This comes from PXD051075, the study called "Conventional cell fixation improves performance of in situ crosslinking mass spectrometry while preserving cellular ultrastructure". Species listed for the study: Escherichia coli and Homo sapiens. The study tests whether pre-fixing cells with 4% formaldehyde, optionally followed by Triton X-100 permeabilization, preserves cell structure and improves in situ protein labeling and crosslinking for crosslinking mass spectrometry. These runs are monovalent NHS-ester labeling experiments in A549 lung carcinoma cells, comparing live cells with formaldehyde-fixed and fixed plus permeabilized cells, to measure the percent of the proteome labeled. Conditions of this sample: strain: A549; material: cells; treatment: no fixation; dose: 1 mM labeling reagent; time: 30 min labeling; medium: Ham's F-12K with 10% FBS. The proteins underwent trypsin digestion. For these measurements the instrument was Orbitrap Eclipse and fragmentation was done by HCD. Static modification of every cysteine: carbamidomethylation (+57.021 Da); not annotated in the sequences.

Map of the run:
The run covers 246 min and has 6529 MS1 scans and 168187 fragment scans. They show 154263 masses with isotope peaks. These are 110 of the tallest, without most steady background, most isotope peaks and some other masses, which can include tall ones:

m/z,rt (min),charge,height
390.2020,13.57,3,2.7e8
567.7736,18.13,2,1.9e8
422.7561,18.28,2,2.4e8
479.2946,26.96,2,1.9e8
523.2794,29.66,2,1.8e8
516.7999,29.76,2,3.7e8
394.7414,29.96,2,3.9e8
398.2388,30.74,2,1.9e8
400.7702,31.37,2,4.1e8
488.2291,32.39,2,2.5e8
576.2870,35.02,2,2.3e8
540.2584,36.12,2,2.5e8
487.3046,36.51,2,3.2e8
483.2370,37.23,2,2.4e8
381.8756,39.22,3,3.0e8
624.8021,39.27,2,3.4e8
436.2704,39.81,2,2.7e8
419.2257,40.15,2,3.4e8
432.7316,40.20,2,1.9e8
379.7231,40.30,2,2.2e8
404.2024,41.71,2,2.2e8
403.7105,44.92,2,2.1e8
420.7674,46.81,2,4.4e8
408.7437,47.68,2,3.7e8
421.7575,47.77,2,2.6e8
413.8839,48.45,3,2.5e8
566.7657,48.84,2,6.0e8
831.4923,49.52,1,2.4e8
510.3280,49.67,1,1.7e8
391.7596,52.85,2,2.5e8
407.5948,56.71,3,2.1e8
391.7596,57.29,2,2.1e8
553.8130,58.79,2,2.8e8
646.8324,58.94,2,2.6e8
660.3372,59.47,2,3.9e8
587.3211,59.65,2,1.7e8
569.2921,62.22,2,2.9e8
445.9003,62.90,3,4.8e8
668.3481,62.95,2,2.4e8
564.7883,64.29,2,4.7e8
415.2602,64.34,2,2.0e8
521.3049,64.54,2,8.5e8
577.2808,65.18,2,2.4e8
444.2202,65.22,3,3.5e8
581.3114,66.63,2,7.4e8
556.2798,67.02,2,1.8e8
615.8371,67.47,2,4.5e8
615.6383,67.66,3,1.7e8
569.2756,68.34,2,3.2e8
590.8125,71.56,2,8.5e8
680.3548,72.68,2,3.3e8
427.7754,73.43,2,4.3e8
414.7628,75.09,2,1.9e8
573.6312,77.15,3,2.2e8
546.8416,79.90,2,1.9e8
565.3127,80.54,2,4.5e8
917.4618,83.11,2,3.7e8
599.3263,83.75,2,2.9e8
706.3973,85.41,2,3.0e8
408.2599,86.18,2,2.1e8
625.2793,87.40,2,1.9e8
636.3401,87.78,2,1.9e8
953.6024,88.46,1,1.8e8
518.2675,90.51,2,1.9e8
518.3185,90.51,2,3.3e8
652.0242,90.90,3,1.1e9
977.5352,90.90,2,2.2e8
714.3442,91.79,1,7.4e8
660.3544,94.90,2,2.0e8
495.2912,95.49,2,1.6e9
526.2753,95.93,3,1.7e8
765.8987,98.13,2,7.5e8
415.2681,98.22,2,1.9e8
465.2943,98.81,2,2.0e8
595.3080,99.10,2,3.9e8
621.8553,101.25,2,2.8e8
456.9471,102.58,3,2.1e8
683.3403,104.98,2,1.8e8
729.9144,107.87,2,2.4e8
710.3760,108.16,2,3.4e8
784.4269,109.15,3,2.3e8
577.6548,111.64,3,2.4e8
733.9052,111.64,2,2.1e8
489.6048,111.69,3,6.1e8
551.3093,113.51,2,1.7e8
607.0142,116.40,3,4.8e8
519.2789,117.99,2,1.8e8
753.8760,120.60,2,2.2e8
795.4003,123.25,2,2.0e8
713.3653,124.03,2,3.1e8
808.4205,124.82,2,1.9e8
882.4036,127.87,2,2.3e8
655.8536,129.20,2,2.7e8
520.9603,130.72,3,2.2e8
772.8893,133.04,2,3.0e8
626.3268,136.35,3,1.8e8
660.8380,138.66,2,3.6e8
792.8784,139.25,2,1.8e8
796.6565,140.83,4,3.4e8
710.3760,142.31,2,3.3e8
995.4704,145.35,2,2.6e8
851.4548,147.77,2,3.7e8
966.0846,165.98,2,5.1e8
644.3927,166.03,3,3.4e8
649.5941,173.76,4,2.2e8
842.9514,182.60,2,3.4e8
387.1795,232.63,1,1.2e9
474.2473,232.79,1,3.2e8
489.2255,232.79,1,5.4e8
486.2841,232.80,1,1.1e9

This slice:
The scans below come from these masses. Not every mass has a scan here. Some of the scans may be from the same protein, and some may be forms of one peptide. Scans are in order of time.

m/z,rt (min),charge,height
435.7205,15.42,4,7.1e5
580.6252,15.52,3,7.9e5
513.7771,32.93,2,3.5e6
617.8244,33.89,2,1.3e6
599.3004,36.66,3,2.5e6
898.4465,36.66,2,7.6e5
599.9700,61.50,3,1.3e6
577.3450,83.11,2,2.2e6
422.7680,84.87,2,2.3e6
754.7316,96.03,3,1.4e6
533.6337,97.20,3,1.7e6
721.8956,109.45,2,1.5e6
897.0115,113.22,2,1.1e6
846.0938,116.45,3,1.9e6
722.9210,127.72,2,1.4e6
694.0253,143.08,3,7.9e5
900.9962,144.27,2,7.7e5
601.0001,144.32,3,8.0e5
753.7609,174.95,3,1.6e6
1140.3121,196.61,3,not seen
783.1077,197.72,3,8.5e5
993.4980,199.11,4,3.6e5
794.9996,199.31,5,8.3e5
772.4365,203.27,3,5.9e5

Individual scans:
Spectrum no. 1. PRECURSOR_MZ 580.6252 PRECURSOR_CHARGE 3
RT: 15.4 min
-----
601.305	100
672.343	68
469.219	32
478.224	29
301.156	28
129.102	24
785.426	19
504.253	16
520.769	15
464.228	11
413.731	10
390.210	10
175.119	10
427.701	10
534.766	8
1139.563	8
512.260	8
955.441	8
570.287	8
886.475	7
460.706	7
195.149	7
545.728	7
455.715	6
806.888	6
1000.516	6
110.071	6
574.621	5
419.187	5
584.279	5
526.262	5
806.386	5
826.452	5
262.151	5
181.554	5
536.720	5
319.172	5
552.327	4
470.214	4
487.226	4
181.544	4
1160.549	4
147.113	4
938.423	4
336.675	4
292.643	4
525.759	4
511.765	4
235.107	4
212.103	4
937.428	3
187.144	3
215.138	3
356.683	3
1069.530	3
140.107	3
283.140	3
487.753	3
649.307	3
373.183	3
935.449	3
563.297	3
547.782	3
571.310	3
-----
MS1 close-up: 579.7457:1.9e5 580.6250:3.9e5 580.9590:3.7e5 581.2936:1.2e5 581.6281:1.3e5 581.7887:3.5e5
Matched peaks: {"175.12": "y1 +R", "262.15": "y2 +S", "319.17": "y3 +G", "390.21": "y4 +A", "504.25": "y5 +N", "601.31": "y6 +P", "301.16": "y6 2+", "672.34": "y7 +A", "336.68": "y7 2+", "785.43": "y8 +I", "886.48": "y9 +T", "1000.52": "y10 +N", "1160.55": "y11 +C", "649.31": "y12 2+ +H", "806.39": "y15 2+ +SNI", "427.70": "b7 2+", "955.44": "b8 +T", "478.22": "b8 2+", "534.77": "b9 2+ +I", "1139.56": "b10 +A", "570.29": "b10 2+", "373.18": "y4-NH3", "487.23": "y5-NH3", "584.28": "y6-NH3", "292.64": "y6-NH3 2+", "563.30": "b5-NH3", "419.19": "b7-NH3 2+", "937.43": "b8-H2O", "938.42": "b8-NH3", "469.22": "b8-H2O 2+", "525.76": "b9-H2O 2+", "574.62": "parent-H2O 3+", "187.14": "internal TI-CO", "212.10": "internal PN", "215.14": "internal TI", "283.14": "internal APN", "110.07": "imm. H", "526.26": "b9-H2O 2+ isotope", "806.89": "y15 2+ isotope"}
Best match: KSNIHCNTIAPNAGSR (prob. 99%)
From: Peroxisomal multifunctional enzyme type 2 (HSD17B4, P51659)

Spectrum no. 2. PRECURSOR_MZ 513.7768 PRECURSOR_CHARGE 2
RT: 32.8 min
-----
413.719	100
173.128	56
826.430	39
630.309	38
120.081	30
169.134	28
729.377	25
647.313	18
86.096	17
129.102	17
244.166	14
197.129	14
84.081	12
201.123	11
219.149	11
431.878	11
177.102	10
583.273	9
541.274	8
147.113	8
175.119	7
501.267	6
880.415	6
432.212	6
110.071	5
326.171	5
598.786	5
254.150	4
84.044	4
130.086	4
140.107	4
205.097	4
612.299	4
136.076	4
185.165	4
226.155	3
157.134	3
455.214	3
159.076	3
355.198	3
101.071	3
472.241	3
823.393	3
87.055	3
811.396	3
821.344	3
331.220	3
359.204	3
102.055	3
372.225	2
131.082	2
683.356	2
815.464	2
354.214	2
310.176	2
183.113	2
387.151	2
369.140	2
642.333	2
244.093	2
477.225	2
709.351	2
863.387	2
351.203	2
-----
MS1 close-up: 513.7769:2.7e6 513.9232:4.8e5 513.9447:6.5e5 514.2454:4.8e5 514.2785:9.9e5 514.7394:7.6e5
Matched peaks: {"147.11": "y1 +K", "244.17": "y2 +P", "372.23": "y3 +Q", "501.27": "y4 +E", "630.31": "y5 +E", "729.38": "y6 +V", "826.43": "y7 +P", "413.72": "y7 2+", "201.12": "b2 +SL", "129.10": "y1-H2O", "130.09": "y1-NH3", "226.16": "y2-H2O", "354.21": "y3-H2O", "355.20": "y3-NH3", "612.30": "y5-H2O", "183.11": "b2-H2O", "173.13": "a2", "169.13": "internal PV-CO", "197.13": "internal PV", "326.17": "internal PVE", "369.14": "internal EEQ-H2O", "387.15": "internal EEQ", "455.21": "internal PVEE", "583.27": "internal PVEEQ", "84.04": "imm. E-H2O", "84.08": "imm. K-NH3", "86.10": "imm. L/I", "101.07": "imm. Q", "102.06": "imm. E"}
Best match: SLPVEEQPK (prob. 99%)
From: Pre-mRNA-processing-splicing factor 8 (PRPF8, Q6P2Q9)

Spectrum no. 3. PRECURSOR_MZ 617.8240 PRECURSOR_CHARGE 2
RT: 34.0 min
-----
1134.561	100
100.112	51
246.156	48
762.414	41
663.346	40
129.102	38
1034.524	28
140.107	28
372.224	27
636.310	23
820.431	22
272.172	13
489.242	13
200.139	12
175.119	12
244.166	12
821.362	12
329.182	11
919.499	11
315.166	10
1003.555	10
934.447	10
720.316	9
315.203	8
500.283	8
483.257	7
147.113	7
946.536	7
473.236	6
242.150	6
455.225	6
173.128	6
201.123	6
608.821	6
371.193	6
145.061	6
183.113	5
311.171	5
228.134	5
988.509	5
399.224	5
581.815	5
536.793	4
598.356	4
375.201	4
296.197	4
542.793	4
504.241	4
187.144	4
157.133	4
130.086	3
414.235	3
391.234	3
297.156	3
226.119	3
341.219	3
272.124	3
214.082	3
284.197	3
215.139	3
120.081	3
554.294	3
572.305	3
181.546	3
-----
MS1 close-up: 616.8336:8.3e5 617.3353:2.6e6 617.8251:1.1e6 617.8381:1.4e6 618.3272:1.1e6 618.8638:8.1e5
Matched peaks: {"147.11": "y1 +K", "315.20": "y3 +PA", "372.22": "y4 +G", "500.28": "y5 +Q", "663.35": "y6 +Y", "762.41": "y7 +V", "946.54": "y8 +K(+56.03)", "1003.56": "y9 +G", "145.06": "b2 +SG", "473.24": "b5 +SGK(+56.03)", "572.31": "b6 +V", "129.10": "y1-H2O", "130.09": "y1-NH3", "200.14": "y2-H2O", "201.12": "y2-NH3", "483.26": "y5-NH3", "536.79": "y10-H2O 2+", "214.08": "b3-H2O", "455.23": "b5-H2O", "554.29": "b6-H2O", "608.82": "parent-H2O 2+", "226.12": "internal GPA", "311.17": "internal SGK(+56.03)-H2O", "329.18": "internal SGK(+56.03)", "341.22": "internal GK(+56.03)V"}
Best match: SGSGK(+56.03)VYQGPAK (prob. 90%)
From: Peroxisomal multifunctional enzyme type 2 (HSD17B4, P51659)

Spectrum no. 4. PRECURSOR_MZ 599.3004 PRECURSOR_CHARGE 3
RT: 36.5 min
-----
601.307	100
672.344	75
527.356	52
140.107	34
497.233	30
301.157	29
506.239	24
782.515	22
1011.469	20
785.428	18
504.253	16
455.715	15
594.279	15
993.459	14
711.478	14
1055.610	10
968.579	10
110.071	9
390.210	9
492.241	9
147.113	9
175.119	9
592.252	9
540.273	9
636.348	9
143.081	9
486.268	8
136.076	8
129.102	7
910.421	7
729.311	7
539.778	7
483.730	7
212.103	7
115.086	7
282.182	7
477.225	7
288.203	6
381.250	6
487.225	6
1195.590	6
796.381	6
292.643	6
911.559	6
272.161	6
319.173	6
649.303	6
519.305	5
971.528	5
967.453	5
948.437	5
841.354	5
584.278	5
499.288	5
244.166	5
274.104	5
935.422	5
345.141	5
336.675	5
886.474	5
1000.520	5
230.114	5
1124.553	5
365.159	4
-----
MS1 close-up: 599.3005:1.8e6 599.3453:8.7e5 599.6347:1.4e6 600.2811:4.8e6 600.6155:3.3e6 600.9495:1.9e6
Compared with scan 1, the neutral mass is about 56.03 Da heavier. Shared peaks include that scan's y6, y6 2+, y7, y7 2+, y8, y9, y10 and y12 2+. Moved by the same mass, divided by the ion's charge: scan 1's b7 2+ to 455.72, b8 to 1011.47, b8 2+ to 506.24, b10 to 1195.59.
Matched peaks: {"175.12": "y1 +R", "319.17": "y3 +GS", "390.21": "y4 +A", "504.25": "y5 +N", "601.31": "y6 +P", "301.16": "y6 2+", "672.34": "y7 +A", "336.68": "y7 2+", "785.43": "y8 +I", "886.47": "y9 +T", "1000.52": "y10 +N", "649.30": "y12 2+ +HC", "272.16": "b2 +K(+56.03)S", "499.29": "b4 +NI", "636.35": "b5 +H", "796.38": "b6 +C", "910.42": "b7 +N", "455.72": "b7 2+", "1011.47": "b8 +T", "506.24": "b8 2+", "1124.55": "b9 +I", "1195.59": "b10 +A", "487.23": "y5-NH3", "584.28": "y6-NH3", "292.64": "y6-NH3 2+", "993.46": "b8-H2O", "497.23": "b8-H2O 2+", "244.17": "a2", "212.10": "internal PN", "282.18": "internal IAP", "110.07": "imm. H"}
Best match: K(+56.03)SNIHCNTIAPNAGSR (prob. 80%); (+56.03)-KSNIHCNTIAPNAGSR (prob. 5%)
Positional isomers that this scan does not fully resolve.
From: Peroxisomal multifunctional enzyme type 2 (HSD17B4, P51659)

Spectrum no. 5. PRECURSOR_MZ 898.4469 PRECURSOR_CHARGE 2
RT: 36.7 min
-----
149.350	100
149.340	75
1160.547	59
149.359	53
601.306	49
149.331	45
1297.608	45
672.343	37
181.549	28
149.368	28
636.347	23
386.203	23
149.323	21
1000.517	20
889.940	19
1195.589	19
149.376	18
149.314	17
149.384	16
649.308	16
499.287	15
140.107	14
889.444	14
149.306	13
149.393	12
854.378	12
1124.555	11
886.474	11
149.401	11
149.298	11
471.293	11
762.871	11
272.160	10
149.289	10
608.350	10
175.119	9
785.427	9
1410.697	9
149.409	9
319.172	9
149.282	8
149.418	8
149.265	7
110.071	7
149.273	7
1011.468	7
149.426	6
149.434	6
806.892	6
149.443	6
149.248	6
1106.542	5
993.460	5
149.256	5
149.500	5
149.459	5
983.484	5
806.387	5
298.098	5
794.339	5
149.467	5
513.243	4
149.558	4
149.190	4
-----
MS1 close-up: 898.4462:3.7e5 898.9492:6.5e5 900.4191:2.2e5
Relative to scan 1, the neutral mass is about 56.03 Da heavier. Shared peaks include scan 1's y6, y7, y8, y9, y10, y11, y12 2+ and y15 2+. Moved by the same mass: that scan's b8 to 1011.47, b10 to 1195.59.
Matched peaks: {"175.12": "y1 +R", "319.17": "y3 +GS", "601.31": "y6 +PNA", "672.34": "y7 +A", "785.43": "y8 +I", "886.47": "y9 +T", "1000.52": "y10 +N", "1160.55": "y11 +C", "1297.61": "y12 +H", "649.31": "y12 2+", "1410.70": "y13 +I", "762.87": "y14 2+ +N", "806.39": "y15 2+ +S", "272.16": "b2 +K(+56.03)S", "386.20": "b3 +N", "499.29": "b4 +I", "636.35": "b5 +H", "1011.47": "b8 +CNT", "1124.56": "b9 +I", "1195.59": "b10 +A", "983.48": "y10-NH3", "993.46": "b8-H2O", "1106.54": "b9-H2O", "471.29": "a4", "608.35": "a5", "889.44": "parent-H2O 2+", "889.94": "parent-NH3 2+", "298.10": "internal HC", "110.07": "imm. H", "806.89": "y15 2+ isotope"}
Best match: K(+56.03)SNIHCNTIAPNAGSR (prob. 85%)
From: Peroxisomal multifunctional enzyme type 2 (HSD17B4, P51659)

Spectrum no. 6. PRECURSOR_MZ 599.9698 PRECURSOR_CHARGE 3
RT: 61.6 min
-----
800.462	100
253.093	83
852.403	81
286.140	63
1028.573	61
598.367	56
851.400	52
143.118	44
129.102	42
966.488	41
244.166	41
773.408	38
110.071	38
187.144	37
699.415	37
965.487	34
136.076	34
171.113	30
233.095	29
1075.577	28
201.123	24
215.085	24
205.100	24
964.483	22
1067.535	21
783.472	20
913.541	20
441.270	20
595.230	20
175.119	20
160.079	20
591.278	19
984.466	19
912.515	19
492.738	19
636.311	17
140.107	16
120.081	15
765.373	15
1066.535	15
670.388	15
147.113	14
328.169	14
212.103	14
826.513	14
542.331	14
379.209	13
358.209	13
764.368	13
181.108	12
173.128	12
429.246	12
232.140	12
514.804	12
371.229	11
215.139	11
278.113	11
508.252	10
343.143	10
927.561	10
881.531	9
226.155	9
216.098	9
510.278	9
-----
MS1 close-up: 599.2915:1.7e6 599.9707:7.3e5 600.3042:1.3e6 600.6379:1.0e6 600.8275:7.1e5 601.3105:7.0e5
Matched peaks: {"147.11": "y1 +K", "244.17": "y2 +P", "358.21": "y3 +N", "429.25": "y4 +A", "542.33": "y5 +L", "670.39": "y6 +Q", "783.47": "y7 +L", "912.52": "y8 +E", "1075.58": "y9 +Y", "773.41": "y13 2+", "253.09": "b2 +HD", "595.23": "b5 +PNM", "129.10": "y1-H2O", "226.16": "y2-H2O", "343.14": "internal PNM", "110.07": "imm. H", "136.08": "imm. Y"}
Best match: HDPNMKYELQLANPK (prob. 99%)
From: Pre-mRNA-processing-splicing factor 8 (PRPF8, Q6P2Q9)
Likely interfering peptide: MTISQQEFGR (2+, m/z 598.79): y1 175.12, y2 232.14, b2 233.10, y3 379.21, y4 508.25, y5 636.31, y6 764.37, y7 851.40, y8 964.48

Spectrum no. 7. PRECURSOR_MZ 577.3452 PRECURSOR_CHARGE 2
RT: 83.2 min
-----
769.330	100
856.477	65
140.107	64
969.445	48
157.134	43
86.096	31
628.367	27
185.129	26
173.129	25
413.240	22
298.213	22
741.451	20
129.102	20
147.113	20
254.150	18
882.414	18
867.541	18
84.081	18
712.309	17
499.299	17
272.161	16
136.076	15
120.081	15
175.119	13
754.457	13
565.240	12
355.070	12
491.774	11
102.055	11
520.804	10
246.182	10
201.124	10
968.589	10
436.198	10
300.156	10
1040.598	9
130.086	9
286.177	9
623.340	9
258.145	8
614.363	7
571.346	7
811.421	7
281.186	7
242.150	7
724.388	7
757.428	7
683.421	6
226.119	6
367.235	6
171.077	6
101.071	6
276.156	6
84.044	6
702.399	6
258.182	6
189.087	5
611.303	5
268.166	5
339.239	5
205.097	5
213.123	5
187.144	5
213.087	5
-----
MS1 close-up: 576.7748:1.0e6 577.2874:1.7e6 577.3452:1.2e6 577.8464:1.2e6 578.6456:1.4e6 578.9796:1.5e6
Matched peaks: {"147.11": "y1 +K", "246.18": "y2 +V", "571.35": "y5 +PEV", "286.18": "y5 2+", "628.37": "y6 +G", "741.45": "y7 +I", "856.48": "y8 +D", "1040.60": "y9 +K(+56.03)", "520.80": "y9 2+", "298.21": "b2 +LK(+56.03)", "413.24": "b3 +D", "129.10": "y1-H2O", "130.09": "y1-NH3", "281.19": "b2-NH3", "268.17": "internal IGP", "84.04": "imm. E-H2O", "84.08": "imm. K-NH3", "86.10": "imm. L/I", "102.06": "imm. E"}
Best match: LK(+56.03)DIGPEVVK (prob. 90%)
From: Peroxisomal multifunctional enzyme type 2 (HSD17B4, P51659)

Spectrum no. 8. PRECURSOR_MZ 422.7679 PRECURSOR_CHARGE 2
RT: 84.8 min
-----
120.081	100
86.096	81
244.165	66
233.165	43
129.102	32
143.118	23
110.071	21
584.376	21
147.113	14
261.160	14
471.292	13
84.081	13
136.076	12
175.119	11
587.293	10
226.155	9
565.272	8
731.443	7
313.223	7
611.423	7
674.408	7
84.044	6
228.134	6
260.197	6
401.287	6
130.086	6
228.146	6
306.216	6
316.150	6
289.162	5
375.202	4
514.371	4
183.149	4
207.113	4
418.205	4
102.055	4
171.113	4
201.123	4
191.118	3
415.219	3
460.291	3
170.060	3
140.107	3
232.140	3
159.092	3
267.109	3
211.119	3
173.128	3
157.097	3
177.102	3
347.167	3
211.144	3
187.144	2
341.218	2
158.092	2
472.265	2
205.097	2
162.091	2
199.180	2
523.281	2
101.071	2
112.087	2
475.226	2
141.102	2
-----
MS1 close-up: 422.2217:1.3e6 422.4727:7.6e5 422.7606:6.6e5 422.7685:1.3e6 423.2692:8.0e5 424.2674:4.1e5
Matched peaks: {"147.11": "y1 +K", "244.17": "y2 +P", "471.29": "y5 +GGI", "584.38": "y6 +I", "731.44": "y7 +F", "261.16": "b2 +LF", "129.10": "y1-H2O", "130.09": "y1-NH3", "226.16": "y2-H2O", "233.17": "a2", "143.12": "internal IG-CO", "171.11": "internal IG", "183.15": "internal IP-CO", "211.14": "internal IP", "228.13": "internal IGG", "341.22": "internal IGGI", "375.20": "internal FIGG", "84.08": "imm. K-NH3", "86.10": "imm. L/I", "120.08": "imm. F"}
Best match: LFIGGIPK (prob. 99%)
From: RNA-binding protein 47 (RBM47, A0AV96)

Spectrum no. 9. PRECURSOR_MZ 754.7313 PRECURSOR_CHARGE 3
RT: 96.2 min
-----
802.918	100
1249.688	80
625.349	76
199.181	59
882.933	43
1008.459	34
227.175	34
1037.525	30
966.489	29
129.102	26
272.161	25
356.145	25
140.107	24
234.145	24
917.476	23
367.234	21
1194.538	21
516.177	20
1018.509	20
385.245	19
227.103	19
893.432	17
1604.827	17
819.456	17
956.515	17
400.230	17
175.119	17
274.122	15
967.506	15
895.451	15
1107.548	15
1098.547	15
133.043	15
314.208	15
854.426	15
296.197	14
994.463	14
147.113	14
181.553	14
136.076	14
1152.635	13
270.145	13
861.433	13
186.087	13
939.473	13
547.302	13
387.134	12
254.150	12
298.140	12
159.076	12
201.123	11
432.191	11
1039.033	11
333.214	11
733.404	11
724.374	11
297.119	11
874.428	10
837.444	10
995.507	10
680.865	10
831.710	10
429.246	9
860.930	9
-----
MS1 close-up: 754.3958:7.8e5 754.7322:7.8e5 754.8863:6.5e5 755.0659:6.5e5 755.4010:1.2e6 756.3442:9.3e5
Matched peaks: {"147.11": "y1 +K", "234.15": "y2 +S", "333.21": "y3 +V", "819.46": "y8", "956.52": "y9 +H", "1152.64": "y11 +PV", "1249.69": "y12 +P", "625.35": "y12 2+", "1604.83": "y15 +PEE", "802.92": "y15 2+", "882.93": "y16 2+ +C", "939.47": "y17 2+ +L", "1018.51": "y19 2+ +SA", "227.18": "b2 +LL", "314.21": "b3 +S", "385.25": "b4 +A", "129.10": "y1-H2O", "680.87": "y13-H2O 2+", "874.43": "y16-NH3 2+", "966.49": "y18-NH3 2+", "296.20": "b3-H2O", "367.23": "b4-H2O", "199.18": "a2", "159.08": "internal SA", "201.12": "internal LS", "227.10": "internal PE", "254.15": "internal LSA-H2O", "272.16": "internal LSA", "274.12": "internal LC", "356.15": "internal PEE", "387.13": "internal CPE", "432.19": "internal SALC", "516.18": "internal CPEE", "133.04": "imm. C(cam)"}
Best match: LLSALCPEEPPVHSSAQIVSK (prob. 99%)
From: Translation initiation factor eIF2B subunit gamma (EIF2B3, Q9NR50)

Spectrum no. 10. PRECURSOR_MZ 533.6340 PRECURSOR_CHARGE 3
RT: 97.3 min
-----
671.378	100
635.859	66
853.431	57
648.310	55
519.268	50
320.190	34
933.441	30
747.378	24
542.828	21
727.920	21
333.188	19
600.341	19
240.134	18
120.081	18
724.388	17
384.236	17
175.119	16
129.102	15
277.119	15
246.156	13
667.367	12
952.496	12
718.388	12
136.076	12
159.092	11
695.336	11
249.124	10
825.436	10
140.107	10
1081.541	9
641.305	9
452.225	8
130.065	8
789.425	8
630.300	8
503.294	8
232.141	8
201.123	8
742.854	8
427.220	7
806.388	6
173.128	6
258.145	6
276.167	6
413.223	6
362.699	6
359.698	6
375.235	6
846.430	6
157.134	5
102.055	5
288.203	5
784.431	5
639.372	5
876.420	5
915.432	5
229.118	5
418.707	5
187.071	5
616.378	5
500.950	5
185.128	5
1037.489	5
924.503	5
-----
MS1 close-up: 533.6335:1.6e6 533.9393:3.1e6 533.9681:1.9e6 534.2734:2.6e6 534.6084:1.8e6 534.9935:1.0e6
Matched peaks: {"175.12": "y1 +R", "542.83": "y8 2+", "600.34": "y9 2+ +D", "635.86": "y10 2+ +A", "671.38": "y11 2+ +A", "727.92": "y12 2+ +L", "258.15": "b3 +GSL", "784.43": "y6-NH3", "240.13": "b3-H2O", "102.06": "imm. E"}
Best match: GSLAADK(+56.03)VVEEIRR (prob. 40%)
From: Peroxisomal multifunctional enzyme type 2 (HSD17B4, P51659), if the peptide is right

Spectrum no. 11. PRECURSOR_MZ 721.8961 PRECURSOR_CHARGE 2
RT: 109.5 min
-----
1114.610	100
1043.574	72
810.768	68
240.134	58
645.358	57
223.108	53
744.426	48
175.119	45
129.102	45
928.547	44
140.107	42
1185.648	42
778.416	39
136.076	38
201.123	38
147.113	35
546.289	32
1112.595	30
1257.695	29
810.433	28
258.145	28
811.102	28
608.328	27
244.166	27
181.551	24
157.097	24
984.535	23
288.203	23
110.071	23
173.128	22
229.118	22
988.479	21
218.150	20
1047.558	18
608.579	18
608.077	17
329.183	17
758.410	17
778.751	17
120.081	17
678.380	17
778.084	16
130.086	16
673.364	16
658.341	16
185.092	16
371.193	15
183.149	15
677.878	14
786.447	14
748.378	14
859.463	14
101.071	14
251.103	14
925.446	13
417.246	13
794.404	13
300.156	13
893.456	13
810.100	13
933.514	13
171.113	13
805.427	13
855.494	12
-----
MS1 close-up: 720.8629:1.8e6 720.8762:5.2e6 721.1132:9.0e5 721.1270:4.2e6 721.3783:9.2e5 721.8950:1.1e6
Matched peaks: {"175.12": "y1 +R", "288.20": "y2 +I", "417.25": "y3 +E", "546.29": "y4 +E", "645.36": "y5 +V", "744.43": "y6 +V", "928.55": "y7 +K(+56.03)", "1043.57": "y8 +D", "1114.61": "y9 +A", "1185.65": "y10 +A", "258.15": "b3 +GSL", "329.18": "b4 +A", "240.13": "b3-H2O", "371.19": "internal ADK(+56.03)"}
Best match: GSLAADK(+56.03)VVEEIR (prob. 90%)
From: Peroxisomal multifunctional enzyme type 2 (HSD17B4, P51659)

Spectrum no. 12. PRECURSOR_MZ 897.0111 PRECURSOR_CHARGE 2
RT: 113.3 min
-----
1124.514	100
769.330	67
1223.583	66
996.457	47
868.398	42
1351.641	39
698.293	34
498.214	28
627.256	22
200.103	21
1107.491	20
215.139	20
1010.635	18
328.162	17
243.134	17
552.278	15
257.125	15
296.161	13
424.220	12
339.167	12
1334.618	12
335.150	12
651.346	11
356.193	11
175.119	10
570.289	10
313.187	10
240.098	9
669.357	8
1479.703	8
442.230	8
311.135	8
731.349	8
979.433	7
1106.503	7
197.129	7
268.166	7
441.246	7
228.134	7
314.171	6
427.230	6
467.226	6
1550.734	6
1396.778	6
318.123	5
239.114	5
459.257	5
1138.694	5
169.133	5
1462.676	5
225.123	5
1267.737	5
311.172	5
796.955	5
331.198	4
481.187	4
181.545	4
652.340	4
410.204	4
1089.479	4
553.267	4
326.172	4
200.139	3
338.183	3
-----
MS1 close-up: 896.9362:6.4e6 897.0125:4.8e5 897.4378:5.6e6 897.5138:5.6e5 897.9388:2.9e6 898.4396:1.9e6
Matched peaks: {"175.12": "y1 +R", "1010.64": "y8", "1138.69": "y9 +Q", "1267.74": "y10 +E", "1396.78": "y11 +E", "796.96": "y13 2+ +PV"}
Best match: SLPVEEQPK(+56.03)QIIVTR (prob. 35%)
From: Pre-mRNA-processing-splicing factor 8 (PRPF8, Q6P2Q9), if the peptide is right

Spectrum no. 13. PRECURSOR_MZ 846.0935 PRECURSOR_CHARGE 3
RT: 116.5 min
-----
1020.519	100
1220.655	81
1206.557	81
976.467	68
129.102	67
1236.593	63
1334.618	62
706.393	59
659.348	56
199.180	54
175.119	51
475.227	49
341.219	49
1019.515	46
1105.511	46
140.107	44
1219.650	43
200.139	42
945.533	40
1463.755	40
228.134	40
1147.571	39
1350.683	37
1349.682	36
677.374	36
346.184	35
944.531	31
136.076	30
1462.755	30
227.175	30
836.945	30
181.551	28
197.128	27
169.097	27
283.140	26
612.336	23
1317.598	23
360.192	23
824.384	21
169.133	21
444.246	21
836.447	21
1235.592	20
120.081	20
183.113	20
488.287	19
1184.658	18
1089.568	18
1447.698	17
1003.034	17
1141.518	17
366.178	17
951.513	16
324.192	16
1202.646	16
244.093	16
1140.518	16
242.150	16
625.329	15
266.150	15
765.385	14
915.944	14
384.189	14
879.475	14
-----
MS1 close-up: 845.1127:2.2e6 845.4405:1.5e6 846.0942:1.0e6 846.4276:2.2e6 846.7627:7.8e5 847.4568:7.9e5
Matched peaks: {"175.12": "y1 +R", "346.18": "y3 +GN", "475.23": "y4 +E", "659.35": "y5 +K(+56.03)", "976.47": "y7 +MW", "1105.51": "y8 +E", "1206.56": "y9 +T", "1334.62": "y10 +Q", "1447.70": "y11 +L", "915.94": "y15 2+", "706.39": "b6", "1089.57": "b10", "1317.60": "y10-NH3", "283.14": "internal PGQ", "360.19": "internal PVY", "384.19": "internal PGQT", "444.25": "internal TLQT", "488.29": "internal KPVY", "625.33": "internal PGQTLQ", "120.08": "imm. F", "136.08": "imm. Y"}
Best match: FAKPVYPGQTLQTEMWK(+56.03)EGNR (prob. 90%)
From: Peroxisomal multifunctional enzyme type 2 (HSD17B4, P51659)

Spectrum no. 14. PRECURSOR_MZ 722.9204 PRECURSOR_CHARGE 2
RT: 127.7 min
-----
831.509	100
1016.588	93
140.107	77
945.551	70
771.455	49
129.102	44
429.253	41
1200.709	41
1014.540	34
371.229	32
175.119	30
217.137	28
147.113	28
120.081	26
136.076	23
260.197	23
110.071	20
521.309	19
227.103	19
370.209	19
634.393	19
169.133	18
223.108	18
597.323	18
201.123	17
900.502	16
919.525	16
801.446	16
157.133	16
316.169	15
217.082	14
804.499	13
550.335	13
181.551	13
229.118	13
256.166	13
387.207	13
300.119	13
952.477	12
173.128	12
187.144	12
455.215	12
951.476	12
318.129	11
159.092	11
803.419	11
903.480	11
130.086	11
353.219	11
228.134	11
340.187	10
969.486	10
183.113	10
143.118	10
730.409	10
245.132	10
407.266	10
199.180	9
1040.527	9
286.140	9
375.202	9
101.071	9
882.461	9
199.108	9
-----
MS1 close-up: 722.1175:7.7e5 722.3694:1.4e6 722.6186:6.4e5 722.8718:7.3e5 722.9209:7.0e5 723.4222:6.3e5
Matched peaks: {"175.12": "y1 +R", "550.34": "y4 +YVL", "831.51": "y7 +PAL", "945.55": "y8 +N", "1016.59": "y9 +A", "1200.71": "y10 +K(+56.03)", "245.13": "b2 +IM", "429.25": "b3 +K(+56.03)", "217.14": "a2", "370.21": "internal K(+56.03)AN", "387.21": "internal MK(+56.03)A", "136.08": "imm. Y"}
Best match: IMK(+56.03)ANPALYVLR (prob. 90%)
From: Pre-mRNA-processing-splicing factor 8 (PRPF8, Q6P2Q9)

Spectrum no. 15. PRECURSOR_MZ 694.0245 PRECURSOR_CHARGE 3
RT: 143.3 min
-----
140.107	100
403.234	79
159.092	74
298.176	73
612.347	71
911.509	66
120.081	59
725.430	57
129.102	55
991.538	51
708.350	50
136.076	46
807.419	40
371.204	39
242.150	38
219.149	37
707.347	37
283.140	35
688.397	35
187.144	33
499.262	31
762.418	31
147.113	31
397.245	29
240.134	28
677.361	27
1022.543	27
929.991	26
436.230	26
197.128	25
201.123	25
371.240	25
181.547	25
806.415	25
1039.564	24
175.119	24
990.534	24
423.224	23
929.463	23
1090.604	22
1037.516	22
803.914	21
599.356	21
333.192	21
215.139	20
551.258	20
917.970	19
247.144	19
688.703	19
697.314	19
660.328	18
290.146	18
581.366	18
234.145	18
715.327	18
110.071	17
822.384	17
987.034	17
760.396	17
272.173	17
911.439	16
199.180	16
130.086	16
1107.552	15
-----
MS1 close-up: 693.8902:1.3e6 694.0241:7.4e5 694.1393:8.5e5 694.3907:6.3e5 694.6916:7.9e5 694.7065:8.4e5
Matched peaks: {"147.11": "y1 +K", "333.19": "y2 +W", "822.38": "y6", "403.23": "b3 +FAK(+56.03)", "599.36": "b5 +PV", "762.42": "b6 +Y", "129.10": "y1-H2O", "130.09": "y1-NH3", "120.08": "imm. F", "136.08": "imm. Y", "159.09": "imm. W"}
Best match: FAK(+56.03)PVYPGQTLQTEMWK (prob. 40%)
From: Peroxisomal multifunctional enzyme type 2 (HSD17B4, P51659), if the peptide is right

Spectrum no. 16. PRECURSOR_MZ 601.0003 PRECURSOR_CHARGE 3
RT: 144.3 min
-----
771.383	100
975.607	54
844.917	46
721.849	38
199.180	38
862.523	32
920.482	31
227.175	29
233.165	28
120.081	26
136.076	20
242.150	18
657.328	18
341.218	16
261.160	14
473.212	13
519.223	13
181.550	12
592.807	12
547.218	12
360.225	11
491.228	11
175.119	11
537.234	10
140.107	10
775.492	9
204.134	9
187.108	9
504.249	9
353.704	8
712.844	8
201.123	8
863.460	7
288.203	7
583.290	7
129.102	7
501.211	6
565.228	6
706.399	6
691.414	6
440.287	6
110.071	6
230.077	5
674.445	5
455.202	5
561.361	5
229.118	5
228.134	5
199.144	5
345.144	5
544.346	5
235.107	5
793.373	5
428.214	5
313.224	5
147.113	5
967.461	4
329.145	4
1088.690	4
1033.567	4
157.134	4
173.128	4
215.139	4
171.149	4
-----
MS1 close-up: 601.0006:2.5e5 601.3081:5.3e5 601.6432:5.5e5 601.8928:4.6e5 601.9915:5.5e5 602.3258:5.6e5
Matched peaks: {"147.11": "y1 +K", "204.13": "y2 +G", "360.23": "y4 +GV", "544.35": "y5 +K(+56.03)", "691.41": "y6 +F", "863.46": "y8 +GD", "920.48": "y9 +G", "1033.57": "y10 +L", "242.15": "b3 +GAL", "341.22": "b4 +V", "440.29": "b5 +V", "129.10": "y1-H2O", "187.11": "y2-NH3", "313.22": "a4", "120.08": "imm. F"}
Best match: GALVVVNDLGGDFK(+56.03)GVGK (prob. 90%)
From: Peroxisomal multifunctional enzyme type 2 (HSD17B4, P51659)

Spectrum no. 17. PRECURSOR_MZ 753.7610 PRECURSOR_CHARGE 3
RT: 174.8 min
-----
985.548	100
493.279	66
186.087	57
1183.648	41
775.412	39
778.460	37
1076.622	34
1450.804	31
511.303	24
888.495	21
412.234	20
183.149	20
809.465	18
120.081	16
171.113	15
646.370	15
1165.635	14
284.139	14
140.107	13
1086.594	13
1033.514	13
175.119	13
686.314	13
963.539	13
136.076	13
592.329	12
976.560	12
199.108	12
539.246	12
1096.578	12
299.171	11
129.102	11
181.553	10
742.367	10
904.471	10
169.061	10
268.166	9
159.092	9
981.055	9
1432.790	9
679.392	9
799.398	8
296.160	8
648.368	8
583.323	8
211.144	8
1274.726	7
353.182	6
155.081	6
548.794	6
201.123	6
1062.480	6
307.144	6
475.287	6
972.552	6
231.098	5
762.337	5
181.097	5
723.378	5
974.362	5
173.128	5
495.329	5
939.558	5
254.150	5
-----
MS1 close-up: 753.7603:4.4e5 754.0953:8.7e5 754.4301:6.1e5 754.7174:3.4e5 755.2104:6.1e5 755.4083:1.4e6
Matched peaks: {"175.12": "y1 +R", "646.37": "y5", "775.41": "y6 +E", "888.50": "y7 +I", "985.55": "y8 +P", "493.28": "y8 2+", "1086.59": "y9 +T", "1183.65": "y10 +P", "592.33": "y10 2+", "1450.80": "y13 +PGL", "981.06": "y17 2+", "186.09": "b2 +AN", "299.17": "b3 +I", "809.47": "b7", "963.54": "b9 +PG", "1076.62": "b10 +L", "1274.73": "b12 +PT", "1165.64": "y10-H2O", "583.32": "y10-H2O 2+", "1432.79": "y13-H2O", "169.06": "b2-NH3", "155.08": "internal PG", "171.11": "internal GL", "181.10": "internal PT-H2O", "183.15": "internal IP-CO", "199.11": "internal PT", "211.14": "internal IP", "254.15": "internal VPG", "268.17": "internal PGL", "284.14": "internal PW", "296.16": "internal PTP", "412.23": "internal PWK", "511.30": "internal PWKV", "159.09": "imm. W"}
Best match: ANIPWKVPGLPTPIENMILR (prob. 99%)
From: Pre-mRNA-processing-splicing factor 8 (PRPF8, Q6P2Q9)

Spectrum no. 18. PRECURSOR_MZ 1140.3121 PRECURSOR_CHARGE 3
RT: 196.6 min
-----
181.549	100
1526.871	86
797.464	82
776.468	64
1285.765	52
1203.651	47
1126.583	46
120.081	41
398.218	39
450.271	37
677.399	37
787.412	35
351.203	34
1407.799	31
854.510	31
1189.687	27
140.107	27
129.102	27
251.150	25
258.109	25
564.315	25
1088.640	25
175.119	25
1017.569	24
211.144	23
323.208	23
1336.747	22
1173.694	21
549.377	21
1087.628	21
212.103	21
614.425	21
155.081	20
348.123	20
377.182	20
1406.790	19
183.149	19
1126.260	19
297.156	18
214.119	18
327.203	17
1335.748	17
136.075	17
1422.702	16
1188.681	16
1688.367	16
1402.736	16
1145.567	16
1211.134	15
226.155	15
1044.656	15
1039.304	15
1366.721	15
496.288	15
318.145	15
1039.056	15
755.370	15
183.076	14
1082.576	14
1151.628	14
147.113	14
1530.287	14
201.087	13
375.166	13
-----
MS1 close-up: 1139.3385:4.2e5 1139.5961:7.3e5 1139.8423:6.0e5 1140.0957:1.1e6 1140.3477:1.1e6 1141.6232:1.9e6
Matched peaks: {"175.12": "y1 +R", "854.51": "y7", "1017.57": "y8 +Y", "1203.65": "y9 +W", "1526.87": "y12 +PLI", "1285.77": "y22 2+", "348.12": "b3 +MTD", "323.21": "internal PKP", "496.29": "internal PVGNK", "549.38": "internal PKPLL", "136.08": "imm. Y"}
Best match: MTDLTSSIPKPLLPVGNKPLIWYPLNLLER (prob. 90%)
From: Translation initiation factor eIF2B subunit gamma (EIF2B3, Q9NR50)

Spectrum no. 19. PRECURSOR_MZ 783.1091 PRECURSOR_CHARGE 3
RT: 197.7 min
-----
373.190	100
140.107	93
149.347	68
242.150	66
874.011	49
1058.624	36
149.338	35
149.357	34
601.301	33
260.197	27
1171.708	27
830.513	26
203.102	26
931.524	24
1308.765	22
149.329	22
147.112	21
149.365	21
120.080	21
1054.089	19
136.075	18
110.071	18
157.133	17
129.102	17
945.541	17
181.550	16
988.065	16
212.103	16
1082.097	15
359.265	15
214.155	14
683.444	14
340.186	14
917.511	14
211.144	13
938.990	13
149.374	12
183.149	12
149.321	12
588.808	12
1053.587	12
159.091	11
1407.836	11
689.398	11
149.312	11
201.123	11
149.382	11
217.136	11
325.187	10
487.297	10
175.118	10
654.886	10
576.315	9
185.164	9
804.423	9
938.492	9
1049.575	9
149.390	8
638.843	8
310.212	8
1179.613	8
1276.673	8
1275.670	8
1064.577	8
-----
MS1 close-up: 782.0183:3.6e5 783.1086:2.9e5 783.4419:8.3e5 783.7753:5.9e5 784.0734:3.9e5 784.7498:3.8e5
Matched peaks: {"147.11": "y1 +K", "260.20": "y2 +I", "359.27": "y3 +V", "683.44": "y6 +PNI", "830.51": "y7 +F", "945.54": "y8 +D", "1058.62": "y9 +L", "1171.71": "y10 +L", "1308.77": "y11 +H", "654.89": "y11 2+", "1407.84": "y12 +V", "874.01": "y15 2+ +PLE", "931.52": "y16 2+ +D", "988.07": "y17 2+ +L", "1053.59": "y18 2+ +M", "1082.10": "y19 2+ +G", "242.15": "b2 +K(+56.03)G", "373.19": "b3 +M", "601.30": "b5 +LD", "588.81": "b10 2+", "938.49": "b16 2+", "129.10": "y1-H2O", "157.13": "a1", "214.16": "a2", "183.15": "internal PL-CO", "211.14": "internal PL", "212.10": "internal PN", "325.19": "internal PNI", "340.19": "internal PLE", "576.32": "internal PLEVH", "689.40": "internal PLEVHL", "110.07": "imm. H", "120.08": "imm. F", "938.99": "b16 2+ isotope", "1054.09": "y18 2+ isotope"}
Best match: K(+56.03)GMLDPLEVHLLDFPNIVIK (prob. 90%)
From: Pre-mRNA-processing-splicing factor 8 (PRPF8, Q6P2Q9)

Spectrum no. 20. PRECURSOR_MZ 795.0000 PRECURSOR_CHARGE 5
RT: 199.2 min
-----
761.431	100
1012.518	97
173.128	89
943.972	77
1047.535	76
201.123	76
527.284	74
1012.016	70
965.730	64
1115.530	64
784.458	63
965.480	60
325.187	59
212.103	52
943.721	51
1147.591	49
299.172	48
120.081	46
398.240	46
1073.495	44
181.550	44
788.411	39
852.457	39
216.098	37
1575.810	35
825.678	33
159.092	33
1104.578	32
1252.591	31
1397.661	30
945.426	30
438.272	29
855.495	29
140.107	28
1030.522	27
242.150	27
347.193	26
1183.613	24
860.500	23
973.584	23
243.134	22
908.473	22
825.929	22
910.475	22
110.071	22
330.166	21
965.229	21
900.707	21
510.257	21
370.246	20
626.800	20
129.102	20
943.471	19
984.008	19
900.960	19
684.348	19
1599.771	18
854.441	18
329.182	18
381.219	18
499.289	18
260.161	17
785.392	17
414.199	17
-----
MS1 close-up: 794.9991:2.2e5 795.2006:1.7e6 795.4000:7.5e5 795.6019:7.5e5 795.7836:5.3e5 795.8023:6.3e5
Matched peaks: {"684.35": "y6", "785.39": "y7 +T", "945.43": "y8 +C", "1115.53": "y10 +GL", "1252.59": "y11 +H", "626.80": "y11 2+", "1575.81": "y14 +PIL", "788.41": "y14 2+", "852.46": "y15 2+ +K", "1012.02": "y18 2+ +GFD", "1047.54": "y19 2+ +A", "1147.59": "y21 2+ +SL", "201.12": "b2 +LS", "900.96": "y16-H2O 2+", "173.13": "a2", "242.15": "internal LAG", "325.19": "internal NPL", "329.18": "internal SLAG", "110.07": "imm. H", "120.08": "imm. F", "159.09": "imm. W", "1012.52": "y18 2+ isotope"}
Best match: LSGDWNPLHIDPNFASLAGFDKPILHGLCTFGFSAR (prob. 90%)
From: Peroxisomal multifunctional enzyme type 2 (HSD17B4, P51659)

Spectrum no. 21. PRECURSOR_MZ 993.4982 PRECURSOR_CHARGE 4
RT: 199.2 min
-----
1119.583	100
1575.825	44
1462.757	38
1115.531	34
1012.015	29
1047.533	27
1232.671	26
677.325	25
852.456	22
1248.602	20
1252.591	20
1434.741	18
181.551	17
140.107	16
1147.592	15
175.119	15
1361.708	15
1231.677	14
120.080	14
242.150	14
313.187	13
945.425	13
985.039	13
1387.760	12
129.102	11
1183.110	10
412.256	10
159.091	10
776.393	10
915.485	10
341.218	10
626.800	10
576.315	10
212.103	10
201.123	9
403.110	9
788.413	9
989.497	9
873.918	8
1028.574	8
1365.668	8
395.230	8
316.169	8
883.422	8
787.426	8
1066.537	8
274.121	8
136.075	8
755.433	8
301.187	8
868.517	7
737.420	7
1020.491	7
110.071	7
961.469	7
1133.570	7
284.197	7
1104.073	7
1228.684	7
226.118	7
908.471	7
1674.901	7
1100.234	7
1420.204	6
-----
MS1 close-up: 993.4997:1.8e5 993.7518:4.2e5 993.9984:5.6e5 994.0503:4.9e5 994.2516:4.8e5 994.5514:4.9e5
Same neutral mass as scan 20, at another charge and at about the same time. Shared peaks include that scan's y10, y11, y11 2+, y14 2+, y15 2+, y18 2+, y19 2+ and y21 2+.
Matched peaks: {"175.12": "y1 +R", "945.43": "y8", "1115.53": "y10 +GL", "1252.59": "y11 +H", "626.80": "y11 2+", "1365.67": "y12 +L", "788.41": "y14 2+ +PI", "852.46": "y15 2+ +K", "1012.02": "y18 2+ +GFD", "1047.53": "y19 2+ +A", "1104.07": "y20 2+ +L", "1147.59": "y21 2+ +S", "1183.11": "y22 2+ +A", "908.47": "y25 3+ +PNF", "1100.23": "y30 3+", "201.12": "b2 +LS", "1020.49": "b9", "1133.57": "b10 +I", "1248.60": "b11 +D", "873.92": "b16-H2O 2+", "1420.20": "b26-NH3 2+", "212.10": "internal NP", "242.15": "internal LAG", "274.12": "internal LC", "576.32": "internal PLHID", "110.07": "imm. H", "120.08": "imm. F", "159.09": "imm. W"}
Best match: LSGDWNPLHIDPNFASLAGFDKPILHGLCTFGFSAR (prob. 99%)
From: Peroxisomal multifunctional enzyme type 2 (HSD17B4, P51659)
Likely interfering peptide: LLGALCLQRPPVVSKPLTPLQEEMASLLQQIEIER (4+, m/z 993.30): b3 284.20, y6 787.43, y7 915.49, y8 1028.57, y10 1228.68

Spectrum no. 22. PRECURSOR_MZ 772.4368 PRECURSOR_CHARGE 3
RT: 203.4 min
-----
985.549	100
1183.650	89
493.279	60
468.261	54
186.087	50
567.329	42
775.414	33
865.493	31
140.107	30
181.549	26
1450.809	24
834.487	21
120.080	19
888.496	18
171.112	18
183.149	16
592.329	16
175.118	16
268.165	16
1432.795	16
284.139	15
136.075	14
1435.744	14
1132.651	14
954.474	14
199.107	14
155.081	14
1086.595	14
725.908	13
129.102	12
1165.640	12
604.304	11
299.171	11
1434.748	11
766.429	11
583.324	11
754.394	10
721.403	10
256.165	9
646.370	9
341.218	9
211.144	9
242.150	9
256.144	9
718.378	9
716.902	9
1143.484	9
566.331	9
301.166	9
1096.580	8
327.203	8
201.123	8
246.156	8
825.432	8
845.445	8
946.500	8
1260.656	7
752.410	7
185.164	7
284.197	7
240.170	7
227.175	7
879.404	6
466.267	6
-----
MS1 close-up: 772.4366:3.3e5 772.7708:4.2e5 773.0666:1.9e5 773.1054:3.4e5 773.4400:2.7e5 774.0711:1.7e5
Against scan 17, this peptide measures about 56.03 Da heavier. Shared peaks include that scan's y6, y7, y8, y8 2+, y9, y10, y10 2+ and y13. Moved by the same mass: scan 17's b7 to 865.49, b10 to 1132.65.
Matched peaks: {"175.12": "y1 +R", "646.37": "y5", "775.41": "y6 +E", "888.50": "y7 +I", "985.55": "y8 +P", "493.28": "y8 2+", "1086.60": "y9 +T", "1183.65": "y10 +P", "592.33": "y10 2+", "1450.81": "y13 +PGL", "725.91": "y13 2+", "186.09": "b2 +AN", "299.17": "b3 +I", "766.43": "b6 +PWK(+56.03)", "865.49": "b7 +V", "1132.65": "b10 +PGL", "1165.64": "y10-H2O", "583.32": "y10-H2O 2+", "1432.80": "y13-H2O", "716.90": "y13-H2O 2+", "155.08": "internal PG", "171.11": "internal GL", "183.15": "internal IP-CO", "199.11": "internal PT", "211.14": "internal IP", "227.18": "internal IL", "256.14": "internal PW-CO", "268.17": "internal PGL", "284.14": "internal PW", "284.20": "internal K(+56.03)V", "466.27": "internal PGLPT", "468.26": "internal PWK(+56.03)", "567.33": "internal PWK(+56.03)V", "721.40": "internal PWK(+56.03)VPG"}
Best match: ANIPWK(+56.03)VPGLPTPIENMILR (prob. 90%)
From: Pre-mRNA-processing-splicing factor 8 (PRPF8, Q6P2Q9)

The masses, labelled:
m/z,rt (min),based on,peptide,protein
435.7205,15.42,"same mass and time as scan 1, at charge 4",KSNIHCNTIAPNAGSR,HSD17B4
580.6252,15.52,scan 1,KSNIHCNTIAPNAGSR,HSD17B4
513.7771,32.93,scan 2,SLPVEEQPK,PRPF8
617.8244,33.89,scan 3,SGSGK(+56.03)VYQGPAK,HSD17B4
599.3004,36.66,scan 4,K(+56.03)SNIHCNTIAPNAGSR (site uncertain),HSD17B4
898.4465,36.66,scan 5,K(+56.03)SNIHCNTIAPNAGSR,HSD17B4
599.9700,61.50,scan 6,HDPNMKYELQLANPK,PRPF8
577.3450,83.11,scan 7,LK(+56.03)DIGPEVVK,HSD17B4
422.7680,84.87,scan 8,LFIGGIPK,RBM47
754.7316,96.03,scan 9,LLSALCPEEPPVHSSAQIVSK,EIF2B3
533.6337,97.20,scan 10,GSLAADK(+56.03)VVEEIRR (only a guess),"HSD17B4, if the peptide is right"
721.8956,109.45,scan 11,GSLAADK(+56.03)VVEEIR,HSD17B4
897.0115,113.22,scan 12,SLPVEEQPK(+56.03)QIIVTR (only a guess),"PRPF8, if the peptide is right"
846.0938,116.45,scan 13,FAKPVYPGQTLQTEMWK(+56.03)EGNR,HSD17B4
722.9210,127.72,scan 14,IMK(+56.03)ANPALYVLR,PRPF8
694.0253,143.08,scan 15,FAK(+56.03)PVYPGQTLQTEMWK (only a guess),"HSD17B4, if the peptide is right"
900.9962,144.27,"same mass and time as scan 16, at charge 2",GALVVVNDLGGDFK(+56.03)GVGK,HSD17B4
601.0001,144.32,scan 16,GALVVVNDLGGDFK(+56.03)GVGK,HSD17B4
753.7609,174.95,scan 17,ANIPWKVPGLPTPIENMILR,PRPF8
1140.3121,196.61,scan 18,MTDLTSSIPKPLLPVGNKPLIWYPLNLLER,EIF2B3
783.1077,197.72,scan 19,K(+56.03)GMLDPLEVHLLDFPNIVIK,PRPF8
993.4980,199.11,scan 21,LSGDWNPLHIDPNFASLAGFDKPILHGLCTFGFSAR,HSD17B4
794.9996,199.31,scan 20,LSGDWNPLHIDPNFASLAGFDKPILHGLCTFGFSAR,HSD17B4
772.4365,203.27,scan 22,ANIPWK(+56.03)VPGLPTPIENMILR,PRPF8

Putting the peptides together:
- Scans 1, 3, 4, 5, 7, 11, 13, 16, 20 and 21: 7 peptides of Peroxisomal multifunctional enzyme type 2 (HSD17B4, P51659). These scans cover residues 33-63, 184-199, 507-542, 563-583, 635-644 and 670-681 of its 736 residues. Scans 10 and 15 may belong here too.
- Scans 2, 6, 14, 17, 19 and 22: 5 peptides of Pre-mRNA-processing-splicing factor 8 (PRPF8, Q6P2Q9). These scans cover residues 722-741, 1733-1744, 1851-1859, 1866-1885 and 2288-2302 of its 2335 residues. Scan 12 may belong here too.
- Scans 9 and 18: 2 peptides of Translation initiation factor eIF2B subunit gamma (EIF2B3, Q9NR50). These scans cover residues 16-45 and 329-349 of its 452 residues.